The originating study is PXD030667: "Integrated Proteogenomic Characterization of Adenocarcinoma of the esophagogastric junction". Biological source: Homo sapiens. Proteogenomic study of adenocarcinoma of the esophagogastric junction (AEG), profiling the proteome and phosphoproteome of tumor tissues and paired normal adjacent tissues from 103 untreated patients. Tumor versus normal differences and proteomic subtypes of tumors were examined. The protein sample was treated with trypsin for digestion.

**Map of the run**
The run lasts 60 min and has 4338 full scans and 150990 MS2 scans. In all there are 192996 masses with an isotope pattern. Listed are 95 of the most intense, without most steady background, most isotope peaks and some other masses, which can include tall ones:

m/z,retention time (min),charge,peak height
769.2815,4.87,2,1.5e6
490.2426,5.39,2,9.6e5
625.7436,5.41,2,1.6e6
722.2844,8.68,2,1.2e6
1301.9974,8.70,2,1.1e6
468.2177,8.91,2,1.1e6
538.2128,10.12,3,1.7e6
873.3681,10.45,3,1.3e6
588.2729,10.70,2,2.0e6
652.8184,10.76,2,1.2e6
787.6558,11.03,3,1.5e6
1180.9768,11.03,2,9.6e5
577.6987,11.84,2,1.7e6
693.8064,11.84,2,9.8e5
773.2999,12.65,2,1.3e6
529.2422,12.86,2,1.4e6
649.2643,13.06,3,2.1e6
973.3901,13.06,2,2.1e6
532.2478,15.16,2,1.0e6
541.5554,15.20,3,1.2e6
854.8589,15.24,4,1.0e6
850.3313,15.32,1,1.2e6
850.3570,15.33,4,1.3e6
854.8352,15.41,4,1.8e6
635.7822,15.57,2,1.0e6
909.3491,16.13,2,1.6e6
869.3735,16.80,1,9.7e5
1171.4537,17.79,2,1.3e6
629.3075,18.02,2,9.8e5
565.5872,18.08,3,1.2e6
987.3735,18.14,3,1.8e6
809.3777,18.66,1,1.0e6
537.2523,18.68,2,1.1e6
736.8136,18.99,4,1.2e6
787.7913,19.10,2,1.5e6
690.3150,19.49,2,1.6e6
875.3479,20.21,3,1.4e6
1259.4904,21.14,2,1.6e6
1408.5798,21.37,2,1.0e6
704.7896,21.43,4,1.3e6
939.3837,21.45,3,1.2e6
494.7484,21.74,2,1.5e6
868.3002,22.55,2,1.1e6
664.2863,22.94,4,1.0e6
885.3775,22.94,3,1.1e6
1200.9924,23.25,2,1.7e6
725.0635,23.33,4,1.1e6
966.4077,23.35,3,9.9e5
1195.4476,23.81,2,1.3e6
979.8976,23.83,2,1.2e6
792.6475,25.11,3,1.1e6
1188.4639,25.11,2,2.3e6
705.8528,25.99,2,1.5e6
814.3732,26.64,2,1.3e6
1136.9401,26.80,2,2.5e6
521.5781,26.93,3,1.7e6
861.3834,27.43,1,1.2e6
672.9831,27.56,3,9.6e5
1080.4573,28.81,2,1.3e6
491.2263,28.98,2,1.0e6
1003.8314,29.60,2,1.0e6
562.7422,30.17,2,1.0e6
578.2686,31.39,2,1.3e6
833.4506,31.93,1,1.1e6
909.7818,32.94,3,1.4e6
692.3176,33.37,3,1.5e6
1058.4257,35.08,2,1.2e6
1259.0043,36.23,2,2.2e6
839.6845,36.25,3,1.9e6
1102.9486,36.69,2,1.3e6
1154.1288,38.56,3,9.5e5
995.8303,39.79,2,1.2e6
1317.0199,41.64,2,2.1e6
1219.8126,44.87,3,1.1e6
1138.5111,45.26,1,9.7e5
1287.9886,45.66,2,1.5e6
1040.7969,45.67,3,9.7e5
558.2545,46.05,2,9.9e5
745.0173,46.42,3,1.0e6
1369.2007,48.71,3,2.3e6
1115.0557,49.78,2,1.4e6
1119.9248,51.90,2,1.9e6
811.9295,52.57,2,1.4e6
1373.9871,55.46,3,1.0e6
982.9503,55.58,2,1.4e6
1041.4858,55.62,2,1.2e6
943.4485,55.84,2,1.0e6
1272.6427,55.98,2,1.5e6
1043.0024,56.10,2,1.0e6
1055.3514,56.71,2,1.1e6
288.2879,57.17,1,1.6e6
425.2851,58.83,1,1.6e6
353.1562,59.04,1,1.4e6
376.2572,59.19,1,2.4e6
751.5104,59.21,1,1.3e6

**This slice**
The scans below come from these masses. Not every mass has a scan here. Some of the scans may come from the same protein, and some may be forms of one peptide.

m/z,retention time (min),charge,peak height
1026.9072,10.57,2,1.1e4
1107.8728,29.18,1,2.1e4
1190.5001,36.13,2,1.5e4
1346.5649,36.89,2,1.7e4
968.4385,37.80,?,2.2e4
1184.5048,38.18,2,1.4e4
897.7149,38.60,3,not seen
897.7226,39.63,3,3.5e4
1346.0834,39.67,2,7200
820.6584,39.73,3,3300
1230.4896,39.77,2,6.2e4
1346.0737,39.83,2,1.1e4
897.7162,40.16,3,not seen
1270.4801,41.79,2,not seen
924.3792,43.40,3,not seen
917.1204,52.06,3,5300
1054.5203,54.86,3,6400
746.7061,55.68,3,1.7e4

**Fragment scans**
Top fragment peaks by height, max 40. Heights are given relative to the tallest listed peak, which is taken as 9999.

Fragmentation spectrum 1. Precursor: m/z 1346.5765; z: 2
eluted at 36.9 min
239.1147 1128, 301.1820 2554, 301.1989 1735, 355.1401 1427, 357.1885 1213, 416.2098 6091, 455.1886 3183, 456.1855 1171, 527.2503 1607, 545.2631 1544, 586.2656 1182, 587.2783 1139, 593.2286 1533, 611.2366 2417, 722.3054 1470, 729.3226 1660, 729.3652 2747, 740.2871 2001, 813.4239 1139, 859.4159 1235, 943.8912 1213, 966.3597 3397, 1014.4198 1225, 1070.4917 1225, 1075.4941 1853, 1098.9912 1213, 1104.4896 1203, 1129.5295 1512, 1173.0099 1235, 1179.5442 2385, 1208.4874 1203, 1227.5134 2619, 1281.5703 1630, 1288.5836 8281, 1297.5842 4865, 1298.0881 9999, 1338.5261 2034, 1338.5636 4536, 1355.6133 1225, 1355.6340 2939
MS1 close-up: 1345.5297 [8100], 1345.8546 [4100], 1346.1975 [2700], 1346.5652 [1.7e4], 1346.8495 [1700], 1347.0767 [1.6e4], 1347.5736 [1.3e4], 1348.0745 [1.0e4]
Possible identities:
1. THTDS[Phospho]SEKELEPEAAEEALEN[Deamidated]GPK (prob. 0.60)
Source protein: Golgi resident protein GCP60 (ACBD3, Q9H3P7), if the peptide is right
Fragment assignments: 239.1147 is b2+, 301.1820 is y3+, 416.2098 is y4+, 455.1886 is b4+, 527.2503 is y5-H2O+, 545.2631 is y5+, 611.2366 is b6-H3PO4+, 729.3652 is y7+, 740.2871 is b7-H3PO4+, 966.3597 is b8+, 1070.4917 is y20-H3PO4++, 1129.5295 is y11+, 1208.4874 is b10+, 1227.5134 is y22++, 1297.5842 is parent-H3PO4++, 1298.0881 is parent-H3PO4++ 13C, 1355.6340 is y13+

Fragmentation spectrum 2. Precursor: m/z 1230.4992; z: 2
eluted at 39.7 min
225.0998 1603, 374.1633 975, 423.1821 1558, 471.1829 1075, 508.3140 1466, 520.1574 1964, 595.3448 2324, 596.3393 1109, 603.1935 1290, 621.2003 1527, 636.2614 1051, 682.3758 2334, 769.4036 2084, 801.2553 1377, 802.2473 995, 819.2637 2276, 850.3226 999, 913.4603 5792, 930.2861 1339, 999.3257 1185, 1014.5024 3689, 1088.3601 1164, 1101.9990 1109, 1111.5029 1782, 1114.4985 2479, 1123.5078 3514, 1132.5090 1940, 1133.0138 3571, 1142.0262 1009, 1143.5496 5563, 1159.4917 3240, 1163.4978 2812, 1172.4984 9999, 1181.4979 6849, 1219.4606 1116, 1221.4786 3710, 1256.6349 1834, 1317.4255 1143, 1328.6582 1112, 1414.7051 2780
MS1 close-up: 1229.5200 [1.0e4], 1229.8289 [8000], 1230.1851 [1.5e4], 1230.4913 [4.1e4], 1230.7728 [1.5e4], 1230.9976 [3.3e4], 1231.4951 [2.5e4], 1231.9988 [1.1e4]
Possible identities:
1. HSS[Phospho]QTS[Phospho]EESAIETGSSSSTFIK (prob. 0.60)
2. HS[Phospho]SQTS[Phospho]EESAIETGSSSSTFIK (prob. 0.20)
3. HSS[Phospho]QT[Phospho]SEESAIETGSSSSTFIK (prob. 0.10)
Localization is not certain.
Source protein: Platelet-derived growth factor receptor alpha (PDGFRA, P16234)
Fragment assignments (top candidate): 225.0998 is b2+, 508.3140 is y4+, 520.1574 is b4+, 595.3448 is y5+, 603.1935 is b5-H2O+, 621.2003 is b5+, 682.3758 is y6+, 769.4036 is y7+, 819.2637 is b7-H3PO4+, 913.4603 is y9+, 1014.5024 is y10+, 1143.5496 is y11+, 1181.4979 is parent-H3PO4++, 1219.4606 is b11-H3PO4+, 1221.4786 is parent-H2O++, 1256.6349 is y12+, 1317.4255 is b11+, 1414.7051 is y14+

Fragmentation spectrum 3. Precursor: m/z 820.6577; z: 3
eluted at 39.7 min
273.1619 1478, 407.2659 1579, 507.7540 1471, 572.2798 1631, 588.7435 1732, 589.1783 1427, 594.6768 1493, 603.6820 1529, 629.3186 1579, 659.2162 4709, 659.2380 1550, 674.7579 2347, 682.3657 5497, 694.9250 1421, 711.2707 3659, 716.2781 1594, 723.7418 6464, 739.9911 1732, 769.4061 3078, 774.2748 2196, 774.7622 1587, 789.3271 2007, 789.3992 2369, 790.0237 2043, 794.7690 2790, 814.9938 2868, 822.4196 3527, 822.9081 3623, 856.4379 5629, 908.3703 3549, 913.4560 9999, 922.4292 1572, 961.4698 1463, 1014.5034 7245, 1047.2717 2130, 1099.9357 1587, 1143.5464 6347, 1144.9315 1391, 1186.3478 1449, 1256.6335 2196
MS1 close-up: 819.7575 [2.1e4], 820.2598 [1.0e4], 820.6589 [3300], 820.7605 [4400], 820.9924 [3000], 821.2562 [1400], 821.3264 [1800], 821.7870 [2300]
Possible identities:
1. HS[Phospho]S[Phospho]QTSEESAIETGSSSSTFIK (prob. 0.15)
2. HS[Phospho]SQTS[Phospho]EESAIETGSSSSTFIK (prob. 0.15)
3. HSS[Phospho]QTS[Phospho]EESAIETGSSSSTFIK (prob. 0.15)
4. HSSQTS[Phospho]EES[Phospho]AIETGSSSSTFIK (prob. 0.10)
Localization is not certain.
Source protein: Platelet-derived growth factor receptor alpha (PDGFRA, P16234), if the peptide is right
Fragment assignments (top candidate): 407.2659 is y3+, 507.7540 is y10++, 572.2798 is y11++, 659.2162 is b11++, 674.7579 is b12-H3PO4++, 682.3657 is y6+, 723.7418 is b12++, 769.4061 is y7+, 774.2748 is b13++, 814.9938 is parent-NH3+++, 856.4379 is y8+, 913.4560 is y9+, 922.4292 is y18-NH3++, 1014.5034 is y10+, 1143.5464 is y11+, 1186.3478 is b10-H2O+, 1256.6335 is y12+

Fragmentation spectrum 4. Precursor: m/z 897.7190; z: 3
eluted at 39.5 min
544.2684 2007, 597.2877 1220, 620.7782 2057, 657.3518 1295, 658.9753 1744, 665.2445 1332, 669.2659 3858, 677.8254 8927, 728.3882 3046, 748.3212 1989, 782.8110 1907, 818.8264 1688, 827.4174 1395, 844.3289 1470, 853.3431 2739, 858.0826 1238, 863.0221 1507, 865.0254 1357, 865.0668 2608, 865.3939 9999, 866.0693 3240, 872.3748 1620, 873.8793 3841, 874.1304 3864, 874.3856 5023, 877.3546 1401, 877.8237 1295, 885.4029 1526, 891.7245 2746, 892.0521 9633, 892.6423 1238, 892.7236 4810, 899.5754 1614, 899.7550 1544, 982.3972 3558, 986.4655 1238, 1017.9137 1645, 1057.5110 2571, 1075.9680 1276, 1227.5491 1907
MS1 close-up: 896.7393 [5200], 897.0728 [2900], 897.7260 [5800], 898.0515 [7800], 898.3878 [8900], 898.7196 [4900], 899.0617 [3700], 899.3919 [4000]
Possible identities:
1. T[Phospho]HTDSSEKELEPEAAEEALENGPK (prob. 0.70)
2. THTDS[Phospho]SEKELEPEAAEEALENGPK (prob. 0.05)
3. THTDSS[Phospho]EKELEPEAAEEALENGPK (prob. 0.05)
Localization is not certain.
Source protein: Golgi resident protein GCP60 (ACBD3, Q9H3P7)
Fragment assignments (top candidate): 544.2684 is y5+, 620.7782 is y12-NH3++, 657.3518 is y6+, 669.2659 is b11++, 677.8254 is y13++, 728.3882 is y7+, 844.3289 is b15-H2O++, 853.3431 is b15++, 865.0668 is parent-H3PO4+++, 891.7245 is parent-H2O+++, 892.0521 is parent-NH3+++, 982.3972 is b17++, 986.4655 is y9+, 1017.9137 is b18++, 1057.5110 is y10+

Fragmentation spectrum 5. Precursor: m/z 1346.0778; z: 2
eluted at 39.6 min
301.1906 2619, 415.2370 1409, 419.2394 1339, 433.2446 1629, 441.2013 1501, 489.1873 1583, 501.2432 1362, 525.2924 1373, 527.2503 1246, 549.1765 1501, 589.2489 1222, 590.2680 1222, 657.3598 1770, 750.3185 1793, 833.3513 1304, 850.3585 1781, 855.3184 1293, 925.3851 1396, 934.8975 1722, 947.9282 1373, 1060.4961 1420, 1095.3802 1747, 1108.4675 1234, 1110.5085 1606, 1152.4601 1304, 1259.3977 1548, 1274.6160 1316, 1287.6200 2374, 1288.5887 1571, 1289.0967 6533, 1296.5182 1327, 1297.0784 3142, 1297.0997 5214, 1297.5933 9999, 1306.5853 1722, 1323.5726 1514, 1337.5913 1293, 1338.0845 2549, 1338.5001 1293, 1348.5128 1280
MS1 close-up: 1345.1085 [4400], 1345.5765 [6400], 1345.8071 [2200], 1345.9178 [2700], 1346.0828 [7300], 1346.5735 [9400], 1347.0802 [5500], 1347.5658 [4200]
Possible identities:
1. T[Phospho]HTDSSEKELEPEAAEEALENGPK (prob. 0.50)
Source protein: Golgi resident protein GCP60 (ACBD3, Q9H3P7), if the peptide is right
Fragment assignments: 301.1906 is y3+, 415.2370 is y4+, 527.2503 is y5-NH3+, 657.3598 is y6+, 1095.3802 is b9+, 1110.5085 is b10-H3PO4+, 1297.0997 is parent-H3PO4++, 1297.5933 is parent-H3PO4++ 13C, 1337.5913 is parent-NH3++, 1338.0845 is parent-NH3++ 13C

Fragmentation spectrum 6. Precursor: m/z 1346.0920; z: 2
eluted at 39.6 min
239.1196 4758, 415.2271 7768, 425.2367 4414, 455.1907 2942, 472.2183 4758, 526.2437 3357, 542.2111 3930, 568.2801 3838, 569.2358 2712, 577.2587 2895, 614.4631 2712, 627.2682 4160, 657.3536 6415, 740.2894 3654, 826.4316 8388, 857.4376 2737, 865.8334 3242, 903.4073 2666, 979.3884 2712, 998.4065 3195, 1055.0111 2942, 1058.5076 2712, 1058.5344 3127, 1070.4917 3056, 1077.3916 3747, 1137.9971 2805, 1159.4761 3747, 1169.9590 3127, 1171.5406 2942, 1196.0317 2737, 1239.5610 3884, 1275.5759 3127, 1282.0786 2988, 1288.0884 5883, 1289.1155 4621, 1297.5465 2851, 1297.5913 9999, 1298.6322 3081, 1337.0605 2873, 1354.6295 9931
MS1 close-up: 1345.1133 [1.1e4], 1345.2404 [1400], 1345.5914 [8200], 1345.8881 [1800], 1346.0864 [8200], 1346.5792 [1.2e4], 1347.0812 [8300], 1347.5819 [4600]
Possible identities:
1. T[Phospho]HTDSSEKELEPEAAEEALENGPK (prob. 0.60)
Source protein: Golgi resident protein GCP60 (ACBD3, Q9H3P7), if the peptide is right
Fragment assignments: 415.2271 is y4+, 657.3536 is y6+, 740.2894 is b7-H3PO4+, 857.4376 is y8+, 1070.4917 is y20-NH3++, 1077.3916 is b9-H2O+, 1239.5610 is b11-H3PO4+, 1337.0605 is parent-H2O++, 1354.6295 is y13+

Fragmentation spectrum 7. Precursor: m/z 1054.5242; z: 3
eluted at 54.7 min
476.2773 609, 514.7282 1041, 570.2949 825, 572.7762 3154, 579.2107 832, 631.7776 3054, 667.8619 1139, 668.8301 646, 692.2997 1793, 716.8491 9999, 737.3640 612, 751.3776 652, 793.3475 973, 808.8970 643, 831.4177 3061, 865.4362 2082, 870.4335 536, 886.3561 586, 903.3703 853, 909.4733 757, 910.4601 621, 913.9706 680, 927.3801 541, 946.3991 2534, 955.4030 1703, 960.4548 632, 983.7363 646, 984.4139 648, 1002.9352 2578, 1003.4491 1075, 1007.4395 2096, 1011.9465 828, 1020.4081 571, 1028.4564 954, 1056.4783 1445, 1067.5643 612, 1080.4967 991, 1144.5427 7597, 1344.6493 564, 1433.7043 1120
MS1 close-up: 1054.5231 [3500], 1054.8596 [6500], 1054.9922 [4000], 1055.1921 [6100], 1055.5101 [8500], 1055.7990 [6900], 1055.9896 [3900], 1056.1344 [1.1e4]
Possible identities:
1. LSPDPEERPGAEGAPLLPPPLPPPS[Phospho]PPGSGR (prob. 0.60)
Source protein: Golgi resident protein GCP60 (ACBD3, Q9H3P7), if the peptide is right
Fragment assignments: 514.7282 is y10++, 570.2949 is y6+, 667.8619 is y14-H3PO4++, 716.8491 is y14++, 808.8970 is b16++, 865.4362 is b17++, 913.9706 is b18++, 1028.4564 is y10+, 1067.5643 is b21++

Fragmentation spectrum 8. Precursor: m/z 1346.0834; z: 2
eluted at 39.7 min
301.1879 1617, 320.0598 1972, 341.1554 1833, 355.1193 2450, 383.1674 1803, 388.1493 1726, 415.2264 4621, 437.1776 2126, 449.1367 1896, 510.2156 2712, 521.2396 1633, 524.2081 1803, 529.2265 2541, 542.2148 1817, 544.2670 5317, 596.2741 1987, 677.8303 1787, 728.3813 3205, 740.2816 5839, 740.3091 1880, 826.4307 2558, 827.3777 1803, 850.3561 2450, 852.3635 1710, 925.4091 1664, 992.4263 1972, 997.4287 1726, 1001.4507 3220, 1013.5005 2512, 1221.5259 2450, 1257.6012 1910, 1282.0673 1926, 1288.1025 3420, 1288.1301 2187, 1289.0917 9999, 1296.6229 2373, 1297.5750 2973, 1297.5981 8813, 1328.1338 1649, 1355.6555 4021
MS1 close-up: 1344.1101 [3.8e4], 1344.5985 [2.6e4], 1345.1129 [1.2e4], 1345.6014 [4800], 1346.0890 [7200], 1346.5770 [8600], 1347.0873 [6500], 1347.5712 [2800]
Possible identities:
1. T[Phospho]HTDSSEKELEPEAAEEALENGPK (prob. 0.60)
2. THTDSS[Phospho]EKELEPEAAEEALENGPK (prob. 0.25)
3. THTDS[Phospho]SEKELEPEAAEEALENGPK (prob. 0.05)
Localization is not certain.
Source protein: Golgi resident protein GCP60 (ACBD3, Q9H3P7)
Fragment assignments (top candidate): 301.1879 is y3+, 415.2264 is y4+, 437.1776 is b4-H3PO4+, 524.2081 is b5-H3PO4+, 544.2670 is y5+, 677.8303 is y13++, 728.3813 is y7+, 740.2816 is b7-H3PO4+, 997.4287 is b9-H3PO4+, 1257.6012 is y12+

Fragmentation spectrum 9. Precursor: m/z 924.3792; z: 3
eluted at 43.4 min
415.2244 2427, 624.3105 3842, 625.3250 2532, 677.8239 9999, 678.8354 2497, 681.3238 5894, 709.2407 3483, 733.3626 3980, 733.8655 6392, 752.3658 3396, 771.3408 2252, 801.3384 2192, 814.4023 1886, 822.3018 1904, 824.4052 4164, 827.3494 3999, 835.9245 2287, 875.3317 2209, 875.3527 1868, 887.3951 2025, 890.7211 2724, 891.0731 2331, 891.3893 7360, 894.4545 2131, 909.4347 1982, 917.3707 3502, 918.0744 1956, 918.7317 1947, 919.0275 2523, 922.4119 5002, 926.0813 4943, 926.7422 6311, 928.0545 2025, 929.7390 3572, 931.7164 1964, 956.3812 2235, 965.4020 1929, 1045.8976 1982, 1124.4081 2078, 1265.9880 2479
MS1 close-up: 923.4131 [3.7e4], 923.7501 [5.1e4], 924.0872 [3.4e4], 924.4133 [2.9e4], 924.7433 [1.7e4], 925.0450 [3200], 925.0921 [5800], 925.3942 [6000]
Possible identities:
1. T[Phospho]HTDSS[Phospho]EKELEPEAAEEALENGPK (prob. 0.25)
2. T[Phospho]HTDS[Phospho]SEKELEPEAAEEALENGPK (prob. 0.20)
3. T[Phospho]HT[Phospho]DSSEKELEPEAAEEALENGPK (prob. 0.10)
Localization is not certain.
Source protein: Golgi resident protein GCP60 (ACBD3, Q9H3P7), if the peptide is right
Fragment assignments (top candidate): 415.2244 is y4+, 677.8239 is y13++, 709.2407 is b11++, 822.3018 is b13++

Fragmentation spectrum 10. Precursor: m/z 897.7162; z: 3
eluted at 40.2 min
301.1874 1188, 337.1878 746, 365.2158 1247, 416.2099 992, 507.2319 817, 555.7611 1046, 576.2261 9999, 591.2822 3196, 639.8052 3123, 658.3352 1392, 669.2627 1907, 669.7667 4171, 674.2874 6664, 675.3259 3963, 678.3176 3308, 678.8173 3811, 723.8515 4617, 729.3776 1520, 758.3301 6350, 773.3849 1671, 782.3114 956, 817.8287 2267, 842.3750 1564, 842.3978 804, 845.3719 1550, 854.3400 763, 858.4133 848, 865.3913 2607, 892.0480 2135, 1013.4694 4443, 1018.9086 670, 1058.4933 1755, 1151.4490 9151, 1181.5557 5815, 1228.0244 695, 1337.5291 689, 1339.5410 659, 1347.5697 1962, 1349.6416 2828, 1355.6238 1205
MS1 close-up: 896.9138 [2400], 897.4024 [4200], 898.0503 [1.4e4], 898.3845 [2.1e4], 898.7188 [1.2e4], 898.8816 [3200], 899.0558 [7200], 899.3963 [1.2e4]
Possible identities:
1. T[Phospho]HTDSSEKELEPEAAEEALENGPK (prob. 0.45)
2. THTDS[Phospho]SEKELEPEAAEEALENGPK (prob. 0.05)
3. THTDSS[Phospho]EKELEPEAAEEALENGPK (prob. 0.05)
Localization is not certain.
Source protein: Golgi resident protein GCP60 (ACBD3, Q9H3P7), if the peptide is right
Fragment assignments (top candidate): 301.1874 is y3+, 555.7611 is b10-H3PO4++, 669.2627 is b11++, 782.3114 is b13++, 817.8287 is b14++, 892.0480 is parent-NH3+++, 1337.5291 is b11+

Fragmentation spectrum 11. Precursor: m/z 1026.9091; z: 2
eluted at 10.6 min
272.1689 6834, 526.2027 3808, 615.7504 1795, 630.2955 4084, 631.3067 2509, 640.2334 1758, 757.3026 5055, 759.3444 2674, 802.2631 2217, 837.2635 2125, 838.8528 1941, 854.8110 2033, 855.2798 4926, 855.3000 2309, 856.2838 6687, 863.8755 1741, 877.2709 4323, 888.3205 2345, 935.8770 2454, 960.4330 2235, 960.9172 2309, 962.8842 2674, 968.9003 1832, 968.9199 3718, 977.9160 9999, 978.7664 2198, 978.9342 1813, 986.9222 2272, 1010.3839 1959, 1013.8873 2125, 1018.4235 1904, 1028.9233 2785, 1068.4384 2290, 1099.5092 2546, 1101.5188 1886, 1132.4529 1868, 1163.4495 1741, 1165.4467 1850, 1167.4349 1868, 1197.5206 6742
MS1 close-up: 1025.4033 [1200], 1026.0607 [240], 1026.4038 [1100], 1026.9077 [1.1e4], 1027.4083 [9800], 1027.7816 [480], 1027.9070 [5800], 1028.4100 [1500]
Possible identities: unknown

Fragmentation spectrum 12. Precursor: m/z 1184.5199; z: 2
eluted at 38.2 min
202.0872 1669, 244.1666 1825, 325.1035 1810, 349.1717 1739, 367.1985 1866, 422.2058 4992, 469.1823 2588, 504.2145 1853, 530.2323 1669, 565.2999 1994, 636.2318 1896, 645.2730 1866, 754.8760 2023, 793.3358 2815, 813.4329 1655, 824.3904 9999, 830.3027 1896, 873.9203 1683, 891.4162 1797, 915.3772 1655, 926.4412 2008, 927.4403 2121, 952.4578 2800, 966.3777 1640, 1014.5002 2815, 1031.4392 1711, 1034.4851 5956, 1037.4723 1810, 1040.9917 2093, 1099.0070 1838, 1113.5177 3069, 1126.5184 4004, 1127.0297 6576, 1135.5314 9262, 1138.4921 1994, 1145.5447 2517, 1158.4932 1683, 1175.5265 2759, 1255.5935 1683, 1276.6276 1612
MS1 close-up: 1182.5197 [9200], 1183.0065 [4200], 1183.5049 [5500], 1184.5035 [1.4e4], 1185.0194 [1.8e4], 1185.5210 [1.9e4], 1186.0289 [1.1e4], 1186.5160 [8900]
Possible identities:
1. TTS[Phospho]FAESC[Carbamidomethyl]KPVQQPSAFGSMK (prob. 0.50)
2. T[Phospho]TSFAESC[Carbamidomethyl]KPVQQPSAFGSMK (prob. 0.20)
3. TTSFAES[Phospho]C[Carbamidomethyl]KPVQQPSAFGSMK (prob. 0.15)
Localization is not certain.
Source protein: Glycogen synthase kinase-3 beta (GSK3B, P49841)
Fragment assignments (top candidate): 422.2058 is y4+, 824.3904 is y8+, 926.4412 is y17++, 952.4578 is y9+, 1034.4851 is y19-H3PO4++, 1135.5314 is parent-H3PO4++, 1175.5265 is parent-H2O++, 1276.6276 is y12+

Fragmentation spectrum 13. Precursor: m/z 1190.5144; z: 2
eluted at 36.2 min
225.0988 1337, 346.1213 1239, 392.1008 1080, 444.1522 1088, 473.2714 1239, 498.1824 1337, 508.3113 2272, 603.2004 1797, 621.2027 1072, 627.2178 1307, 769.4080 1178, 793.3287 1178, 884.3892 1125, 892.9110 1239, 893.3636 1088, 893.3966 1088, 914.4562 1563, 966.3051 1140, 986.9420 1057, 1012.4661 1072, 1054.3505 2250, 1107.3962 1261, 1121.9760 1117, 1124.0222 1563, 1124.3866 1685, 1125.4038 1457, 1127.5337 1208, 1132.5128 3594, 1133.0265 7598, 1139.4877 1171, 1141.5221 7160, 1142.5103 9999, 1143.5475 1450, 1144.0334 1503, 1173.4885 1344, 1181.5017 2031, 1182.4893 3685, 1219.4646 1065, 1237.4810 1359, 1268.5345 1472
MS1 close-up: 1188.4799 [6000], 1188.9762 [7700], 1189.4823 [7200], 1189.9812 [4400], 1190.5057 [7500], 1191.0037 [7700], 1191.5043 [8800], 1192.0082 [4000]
Possible identities:
1. HSS[Phospho]QTSEESAIETGSSSSTFIK (prob. 0.75)
2. HSSQT[Phospho]SEESAIETGSSSSTFIK (prob. 0.05)
3. HS[Phospho]SQTSEESAIETGSSSSTFIK (prob. 0.05)
Localization is not certain.
Source protein: Platelet-derived growth factor receptor alpha (PDGFRA, P16234)
Fragment assignments (top candidate): 225.0988 is b2+, 346.1213 is internal SEE, 392.1008 is b3+, 508.3113 is y4+, 603.2004 is b5-H2O+, 621.2027 is b5+, 769.4080 is y7+, 966.3051 is b8+, 1121.9760 is y21++, 1124.3866 is b10+, 1139.4877 is b11-H3PO4+, 1141.5221 is parent-H3PO4++, 1143.5475 is y11+, 1181.5017 is parent-H2O++, 1219.4646 is b11-H2O+, 1237.4810 is b11+, 1268.5345 is b12-H3PO4+

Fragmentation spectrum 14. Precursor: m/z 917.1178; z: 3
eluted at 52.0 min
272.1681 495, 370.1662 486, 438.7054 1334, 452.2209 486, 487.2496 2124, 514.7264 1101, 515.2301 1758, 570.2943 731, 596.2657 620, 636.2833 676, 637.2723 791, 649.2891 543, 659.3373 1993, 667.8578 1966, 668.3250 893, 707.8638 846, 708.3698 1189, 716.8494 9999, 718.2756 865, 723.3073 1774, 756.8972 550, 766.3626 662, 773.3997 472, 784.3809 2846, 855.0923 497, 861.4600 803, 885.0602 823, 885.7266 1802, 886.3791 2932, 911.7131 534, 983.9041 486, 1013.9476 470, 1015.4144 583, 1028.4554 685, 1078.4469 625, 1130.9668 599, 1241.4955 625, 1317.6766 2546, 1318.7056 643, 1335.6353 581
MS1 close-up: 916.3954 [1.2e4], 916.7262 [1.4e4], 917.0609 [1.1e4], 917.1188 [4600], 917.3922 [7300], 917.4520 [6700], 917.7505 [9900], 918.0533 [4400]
Possible identities:
1. PEERPGAEGAPLLPPPLPPPS[Phospho]PPGSGR (prob. 0.60)
Source protein: Golgi resident protein GCP60 (ACBD3, Q9H3P7), if the peptide is right
Fragment assignments: 514.7264 is y10++, 570.2943 is y6+, 649.2891 is b6-NH3+, 659.3373 is b13++, 667.8578 is y14-H3PO4++, 668.3250 is y13++, 707.8638 is b14++, 708.3698 is b14++ 13C, 716.8494 is y14++, 773.3997 is y15++, 861.4600 is b17++, 1028.4554 is y10+, 1317.6766 is b13+, 1335.6353 is y13+

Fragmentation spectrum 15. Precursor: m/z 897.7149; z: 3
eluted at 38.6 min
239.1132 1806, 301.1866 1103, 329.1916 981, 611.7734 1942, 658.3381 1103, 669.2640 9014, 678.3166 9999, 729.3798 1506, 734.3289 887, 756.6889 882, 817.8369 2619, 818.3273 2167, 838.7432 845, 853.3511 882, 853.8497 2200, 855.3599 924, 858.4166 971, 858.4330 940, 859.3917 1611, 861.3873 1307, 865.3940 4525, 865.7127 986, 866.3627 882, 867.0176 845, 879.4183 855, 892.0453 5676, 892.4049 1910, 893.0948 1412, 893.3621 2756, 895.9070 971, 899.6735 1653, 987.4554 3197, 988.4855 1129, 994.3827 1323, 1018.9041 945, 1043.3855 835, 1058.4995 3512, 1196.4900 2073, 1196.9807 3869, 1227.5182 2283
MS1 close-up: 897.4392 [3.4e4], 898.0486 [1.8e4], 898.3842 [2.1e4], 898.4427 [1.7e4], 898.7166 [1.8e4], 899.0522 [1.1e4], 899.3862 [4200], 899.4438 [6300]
Possible identities:
1. THTDS[Phospho]SEKELEPEAAEEALENGPK (prob. 0.15)
2. THTDSS[Phospho]EKELEPEAAEEALENGPK (prob. 0.15)
3. THT[Phospho]DSSEKELEPEAAEEALENGPK (prob. 0.10)
4. T[Phospho]HTDSSEKELEPEAAEEALENGPK (prob. 0.10)
Localization is not certain.
Source protein: Golgi resident protein GCP60 (ACBD3, Q9H3P7), if the peptide is right
Fragment assignments (top candidate): 239.1132 is b2+, 301.1866 is y3+, 669.2640 is b11++, 817.8369 is b14++, 853.3511 is b15++, 892.0453 is parent-NH3+++

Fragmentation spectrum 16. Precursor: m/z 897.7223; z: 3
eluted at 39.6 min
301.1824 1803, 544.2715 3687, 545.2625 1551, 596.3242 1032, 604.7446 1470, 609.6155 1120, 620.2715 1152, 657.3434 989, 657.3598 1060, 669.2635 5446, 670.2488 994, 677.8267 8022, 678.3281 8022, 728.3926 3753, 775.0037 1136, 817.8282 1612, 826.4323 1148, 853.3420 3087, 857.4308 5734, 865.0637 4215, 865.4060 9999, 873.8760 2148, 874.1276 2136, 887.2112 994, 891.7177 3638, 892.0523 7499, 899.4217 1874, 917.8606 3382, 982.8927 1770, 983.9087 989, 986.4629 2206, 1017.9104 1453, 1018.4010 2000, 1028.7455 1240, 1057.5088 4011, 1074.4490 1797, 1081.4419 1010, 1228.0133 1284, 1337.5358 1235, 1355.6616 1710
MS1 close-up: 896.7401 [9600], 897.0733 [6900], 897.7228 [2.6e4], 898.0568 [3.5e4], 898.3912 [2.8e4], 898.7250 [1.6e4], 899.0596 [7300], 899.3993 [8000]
Possible identities:
1. T[Phospho]HTDSSEKELEPEAAEEALENGPK (prob. 0.40)
2. THTDS[Phospho]SEKELEPEAAEEALENGPK (prob. 0.20)
3. THTDSS[Phospho]EKELEPEAAEEALENGPK (prob. 0.15)
4. THT[Phospho]DSSEKELEPEAAEEALENGPK (prob. 0.10)
Localization is not certain.
Source protein: Golgi resident protein GCP60 (ACBD3, Q9H3P7)
Fragment assignments (top candidate): 301.1824 is y3+, 544.2715 is y5+, 604.7446 is b10++, 620.2715 is b11-H3PO4++, 657.3598 is y6+, 669.2635 is b11++, 677.8267 is y13++, 678.3281 is y13++ 13C, 728.3926 is y7+, 817.8282 is b14++, 853.3420 is b15++, 857.4308 is y8+, 865.0637 is parent-H3PO4+++, 865.4060 is parent-H3PO4+++ 13C, 891.7177 is parent-H2O+++, 892.0523 is parent-NH3+++, 917.8606 is b16++, 986.4629 is y9+, 1017.9104 is b18++, 1057.5088 is y10+, 1074.4490 is b19++, 1337.5358 is b11+

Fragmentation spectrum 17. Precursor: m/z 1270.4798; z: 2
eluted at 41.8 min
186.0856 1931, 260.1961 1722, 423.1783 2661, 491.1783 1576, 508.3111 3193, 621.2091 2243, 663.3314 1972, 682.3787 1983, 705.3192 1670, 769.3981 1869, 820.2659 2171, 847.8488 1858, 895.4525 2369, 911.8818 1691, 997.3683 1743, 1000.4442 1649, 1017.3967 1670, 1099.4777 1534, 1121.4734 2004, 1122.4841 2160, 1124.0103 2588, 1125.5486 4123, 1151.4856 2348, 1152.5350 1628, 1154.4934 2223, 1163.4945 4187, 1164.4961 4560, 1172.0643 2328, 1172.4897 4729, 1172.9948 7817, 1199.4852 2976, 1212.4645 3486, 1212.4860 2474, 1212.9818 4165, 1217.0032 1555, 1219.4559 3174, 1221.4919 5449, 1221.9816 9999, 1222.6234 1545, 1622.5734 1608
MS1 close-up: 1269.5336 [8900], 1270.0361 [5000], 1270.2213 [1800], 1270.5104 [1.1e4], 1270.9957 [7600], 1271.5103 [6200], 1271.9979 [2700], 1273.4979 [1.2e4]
Possible identities:
1. HS[Phospho]SQTSEES[Phospho]AIETGS[Phospho]SSSTFIK (prob. 0.35)
2. HS[Phospho]SQTS[Phospho]EESAIETGS[Phospho]SSSTFIK (prob. 0.20)
3. HS[Phospho]S[Phospho]QTSEESAIETGS[Phospho]SSSTFIK (prob. 0.10)
4. HS[Phospho]SQTSEES[Phospho]AIET[Phospho]GSSSSTFIK (prob. 0.10)
Localization is not certain.
Source protein: Platelet-derived growth factor receptor alpha (PDGFRA, P16234), if the peptide is right
Fragment assignments (top candidate): 260.1961 is y2+, 508.3111 is y4+, 621.2091 is b5+, 682.3787 is y6+, 769.3981 is y7+, 820.2659 is b7-NH3+, 895.4525 is y9-H3PO4+, 1125.5486 is y11-H3PO4+, 1219.4559 is b11-H3PO4+, 1221.4919 is parent-H3PO4++

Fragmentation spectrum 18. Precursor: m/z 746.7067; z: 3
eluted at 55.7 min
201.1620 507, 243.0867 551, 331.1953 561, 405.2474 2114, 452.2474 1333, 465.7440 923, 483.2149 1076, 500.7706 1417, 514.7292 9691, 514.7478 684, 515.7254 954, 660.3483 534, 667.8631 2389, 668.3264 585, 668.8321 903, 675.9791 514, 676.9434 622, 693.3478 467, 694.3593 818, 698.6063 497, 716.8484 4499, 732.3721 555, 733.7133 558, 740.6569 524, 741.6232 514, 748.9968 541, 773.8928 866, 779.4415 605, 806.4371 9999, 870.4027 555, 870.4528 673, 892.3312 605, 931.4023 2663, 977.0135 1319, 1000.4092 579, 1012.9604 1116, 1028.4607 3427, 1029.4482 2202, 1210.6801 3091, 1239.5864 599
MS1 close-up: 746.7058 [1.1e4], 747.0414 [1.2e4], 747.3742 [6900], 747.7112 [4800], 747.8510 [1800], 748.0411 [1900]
Possible identities:
1. PGAEGAPLLPPPLPPPS[Phospho]PPGSGR (prob. 0.60)
2. PGAEGAPLLPPPLPPPSPPGS[Phospho]GR (prob. 0.25)
Localization is not certain.
Source protein: Golgi resident protein GCP60 (ACBD3, Q9H3P7)
Fragment assignments (top candidate): 405.2474 is internal LPPP, 465.7440 is y10-H3PO4++, 483.2149 is b6+, 514.7292 is y10++, 667.8631 is y14-H3PO4++, 668.3264 is y13++, 668.8321 is y13++ 13C, 693.3478 is b8+, 716.8484 is y14++, 806.4371 is b9+, 931.4023 is y9+, 1028.4607 is y10+, 1210.6801 is b13+

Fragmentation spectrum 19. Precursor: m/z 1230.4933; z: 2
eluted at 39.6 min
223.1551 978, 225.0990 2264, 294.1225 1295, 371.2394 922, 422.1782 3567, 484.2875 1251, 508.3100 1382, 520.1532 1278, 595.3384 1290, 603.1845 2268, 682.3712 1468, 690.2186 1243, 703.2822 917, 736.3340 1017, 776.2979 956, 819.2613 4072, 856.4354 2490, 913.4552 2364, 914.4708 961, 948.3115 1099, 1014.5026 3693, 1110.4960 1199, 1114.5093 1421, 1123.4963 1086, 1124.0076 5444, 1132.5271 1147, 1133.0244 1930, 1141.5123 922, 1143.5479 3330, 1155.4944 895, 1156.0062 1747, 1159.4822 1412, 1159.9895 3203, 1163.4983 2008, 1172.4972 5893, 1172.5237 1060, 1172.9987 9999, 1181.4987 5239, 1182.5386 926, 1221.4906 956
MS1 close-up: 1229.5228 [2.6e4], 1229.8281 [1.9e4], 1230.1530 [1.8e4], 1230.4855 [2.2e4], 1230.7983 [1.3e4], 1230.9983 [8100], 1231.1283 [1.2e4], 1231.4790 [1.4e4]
Possible identities:
1. HSS[Phospho]QTS[Phospho]EESAIETGSSSSTFIK (prob. 0.60)
2. HSS[Phospho]QT[Phospho]SEESAIETGSSSSTFIK (prob. 0.15)
3. HS[Phospho]SQTS[Phospho]EESAIETGSSSSTFIK (prob. 0.10)
Localization is not certain.
Source protein: Platelet-derived growth factor receptor alpha (PDGFRA, P16234)
Fragment assignments (top candidate): 225.0990 is b2+, 422.1782 is b4-H3PO4+, 508.3100 is y4+, 520.1532 is b4+, 595.3384 is y5+, 603.1845 is b5-H2O+, 682.3712 is y6+, 690.2186 is b6-H3PO4+, 819.2613 is b7-H3PO4+, 856.4354 is y8+, 913.4552 is y9+, 948.3115 is b8-H3PO4+, 1014.5026 is y10+, 1143.5479 is y11+, 1181.4987 is parent-H3PO4++, 1221.4906 is parent-H2O++

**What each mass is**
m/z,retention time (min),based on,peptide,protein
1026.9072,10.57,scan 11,unlabelled,-
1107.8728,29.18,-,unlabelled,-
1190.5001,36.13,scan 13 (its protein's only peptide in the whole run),HSS[Phospho]QTSEESAIETGSSSSTFIK (site uncertain),PDGFRA (rests on one peptide)
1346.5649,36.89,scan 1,THTDS[Phospho]SEKELEPEAAEEALEN[Deamidated]GPK (uncertain),"ACBD3, if the peptide is right"
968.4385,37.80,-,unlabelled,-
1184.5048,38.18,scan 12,TTS[Phospho]FAESC[Carbamidomethyl]KPVQQPSAFGSMK (site uncertain),GSK3B
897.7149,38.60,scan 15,THTDS[Phospho]SEKELEPEAAEEALENGPK (only a guess),"ACBD3, if the peptide is right"
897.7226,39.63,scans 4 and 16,T[Phospho]HTDSSEKELEPEAAEEALENGPK (site uncertain),ACBD3
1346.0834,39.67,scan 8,T[Phospho]HTDSSEKELEPEAAEEALENGPK (site uncertain),ACBD3
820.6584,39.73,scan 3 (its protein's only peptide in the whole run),HS[Phospho]S[Phospho]QTSEESAIETGSSSSTFIK (only a guess),"PDGFRA, if the peptide is right (rests on one peptide)"
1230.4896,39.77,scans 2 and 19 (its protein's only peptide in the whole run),HSS[Phospho]QTS[Phospho]EESAIETGSSSSTFIK (site uncertain),PDGFRA (rests on one peptide)
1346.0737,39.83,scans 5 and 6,T[Phospho]HTDSSEKELEPEAAEEALENGPK (uncertain),"ACBD3, if the peptide is right"
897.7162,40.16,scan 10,T[Phospho]HTDSSEKELEPEAAEEALENGPK (only a guess),"ACBD3, if the peptide is right"
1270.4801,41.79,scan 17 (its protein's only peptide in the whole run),HS[Phospho]SQTSEES[Phospho]AIETGS[Phospho]SSSTFIK (only a guess),"PDGFRA, if the peptide is right (rests on one peptide)"
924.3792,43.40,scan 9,T[Phospho]HTDSS[Phospho]EKELEPEAAEEALENGPK (only a guess),"ACBD3, if the peptide is right"
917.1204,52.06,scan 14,PEERPGAEGAPLLPPPLPPPS[Phospho]PPGSGR (uncertain),"ACBD3, if the peptide is right"
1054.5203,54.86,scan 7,LSPDPEERPGAEGAPLLPPPLPPPS[Phospho]PPGSGR (uncertain),"ACBD3, if the peptide is right"
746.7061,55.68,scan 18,PGAEGAPLLPPPLPPPS[Phospho]PPGSGR (site uncertain),ACBD3

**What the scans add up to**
- Scans 4, 8, 16 and 18: 2 peptides of Golgi resident protein GCP60 (ACBD3, Q9H3P7). These scans cover residues 27-49 and 340-363 of its 528 residues. Scans 1, 5, 6, 7, 9, 10, 14 and 15 may belong here too.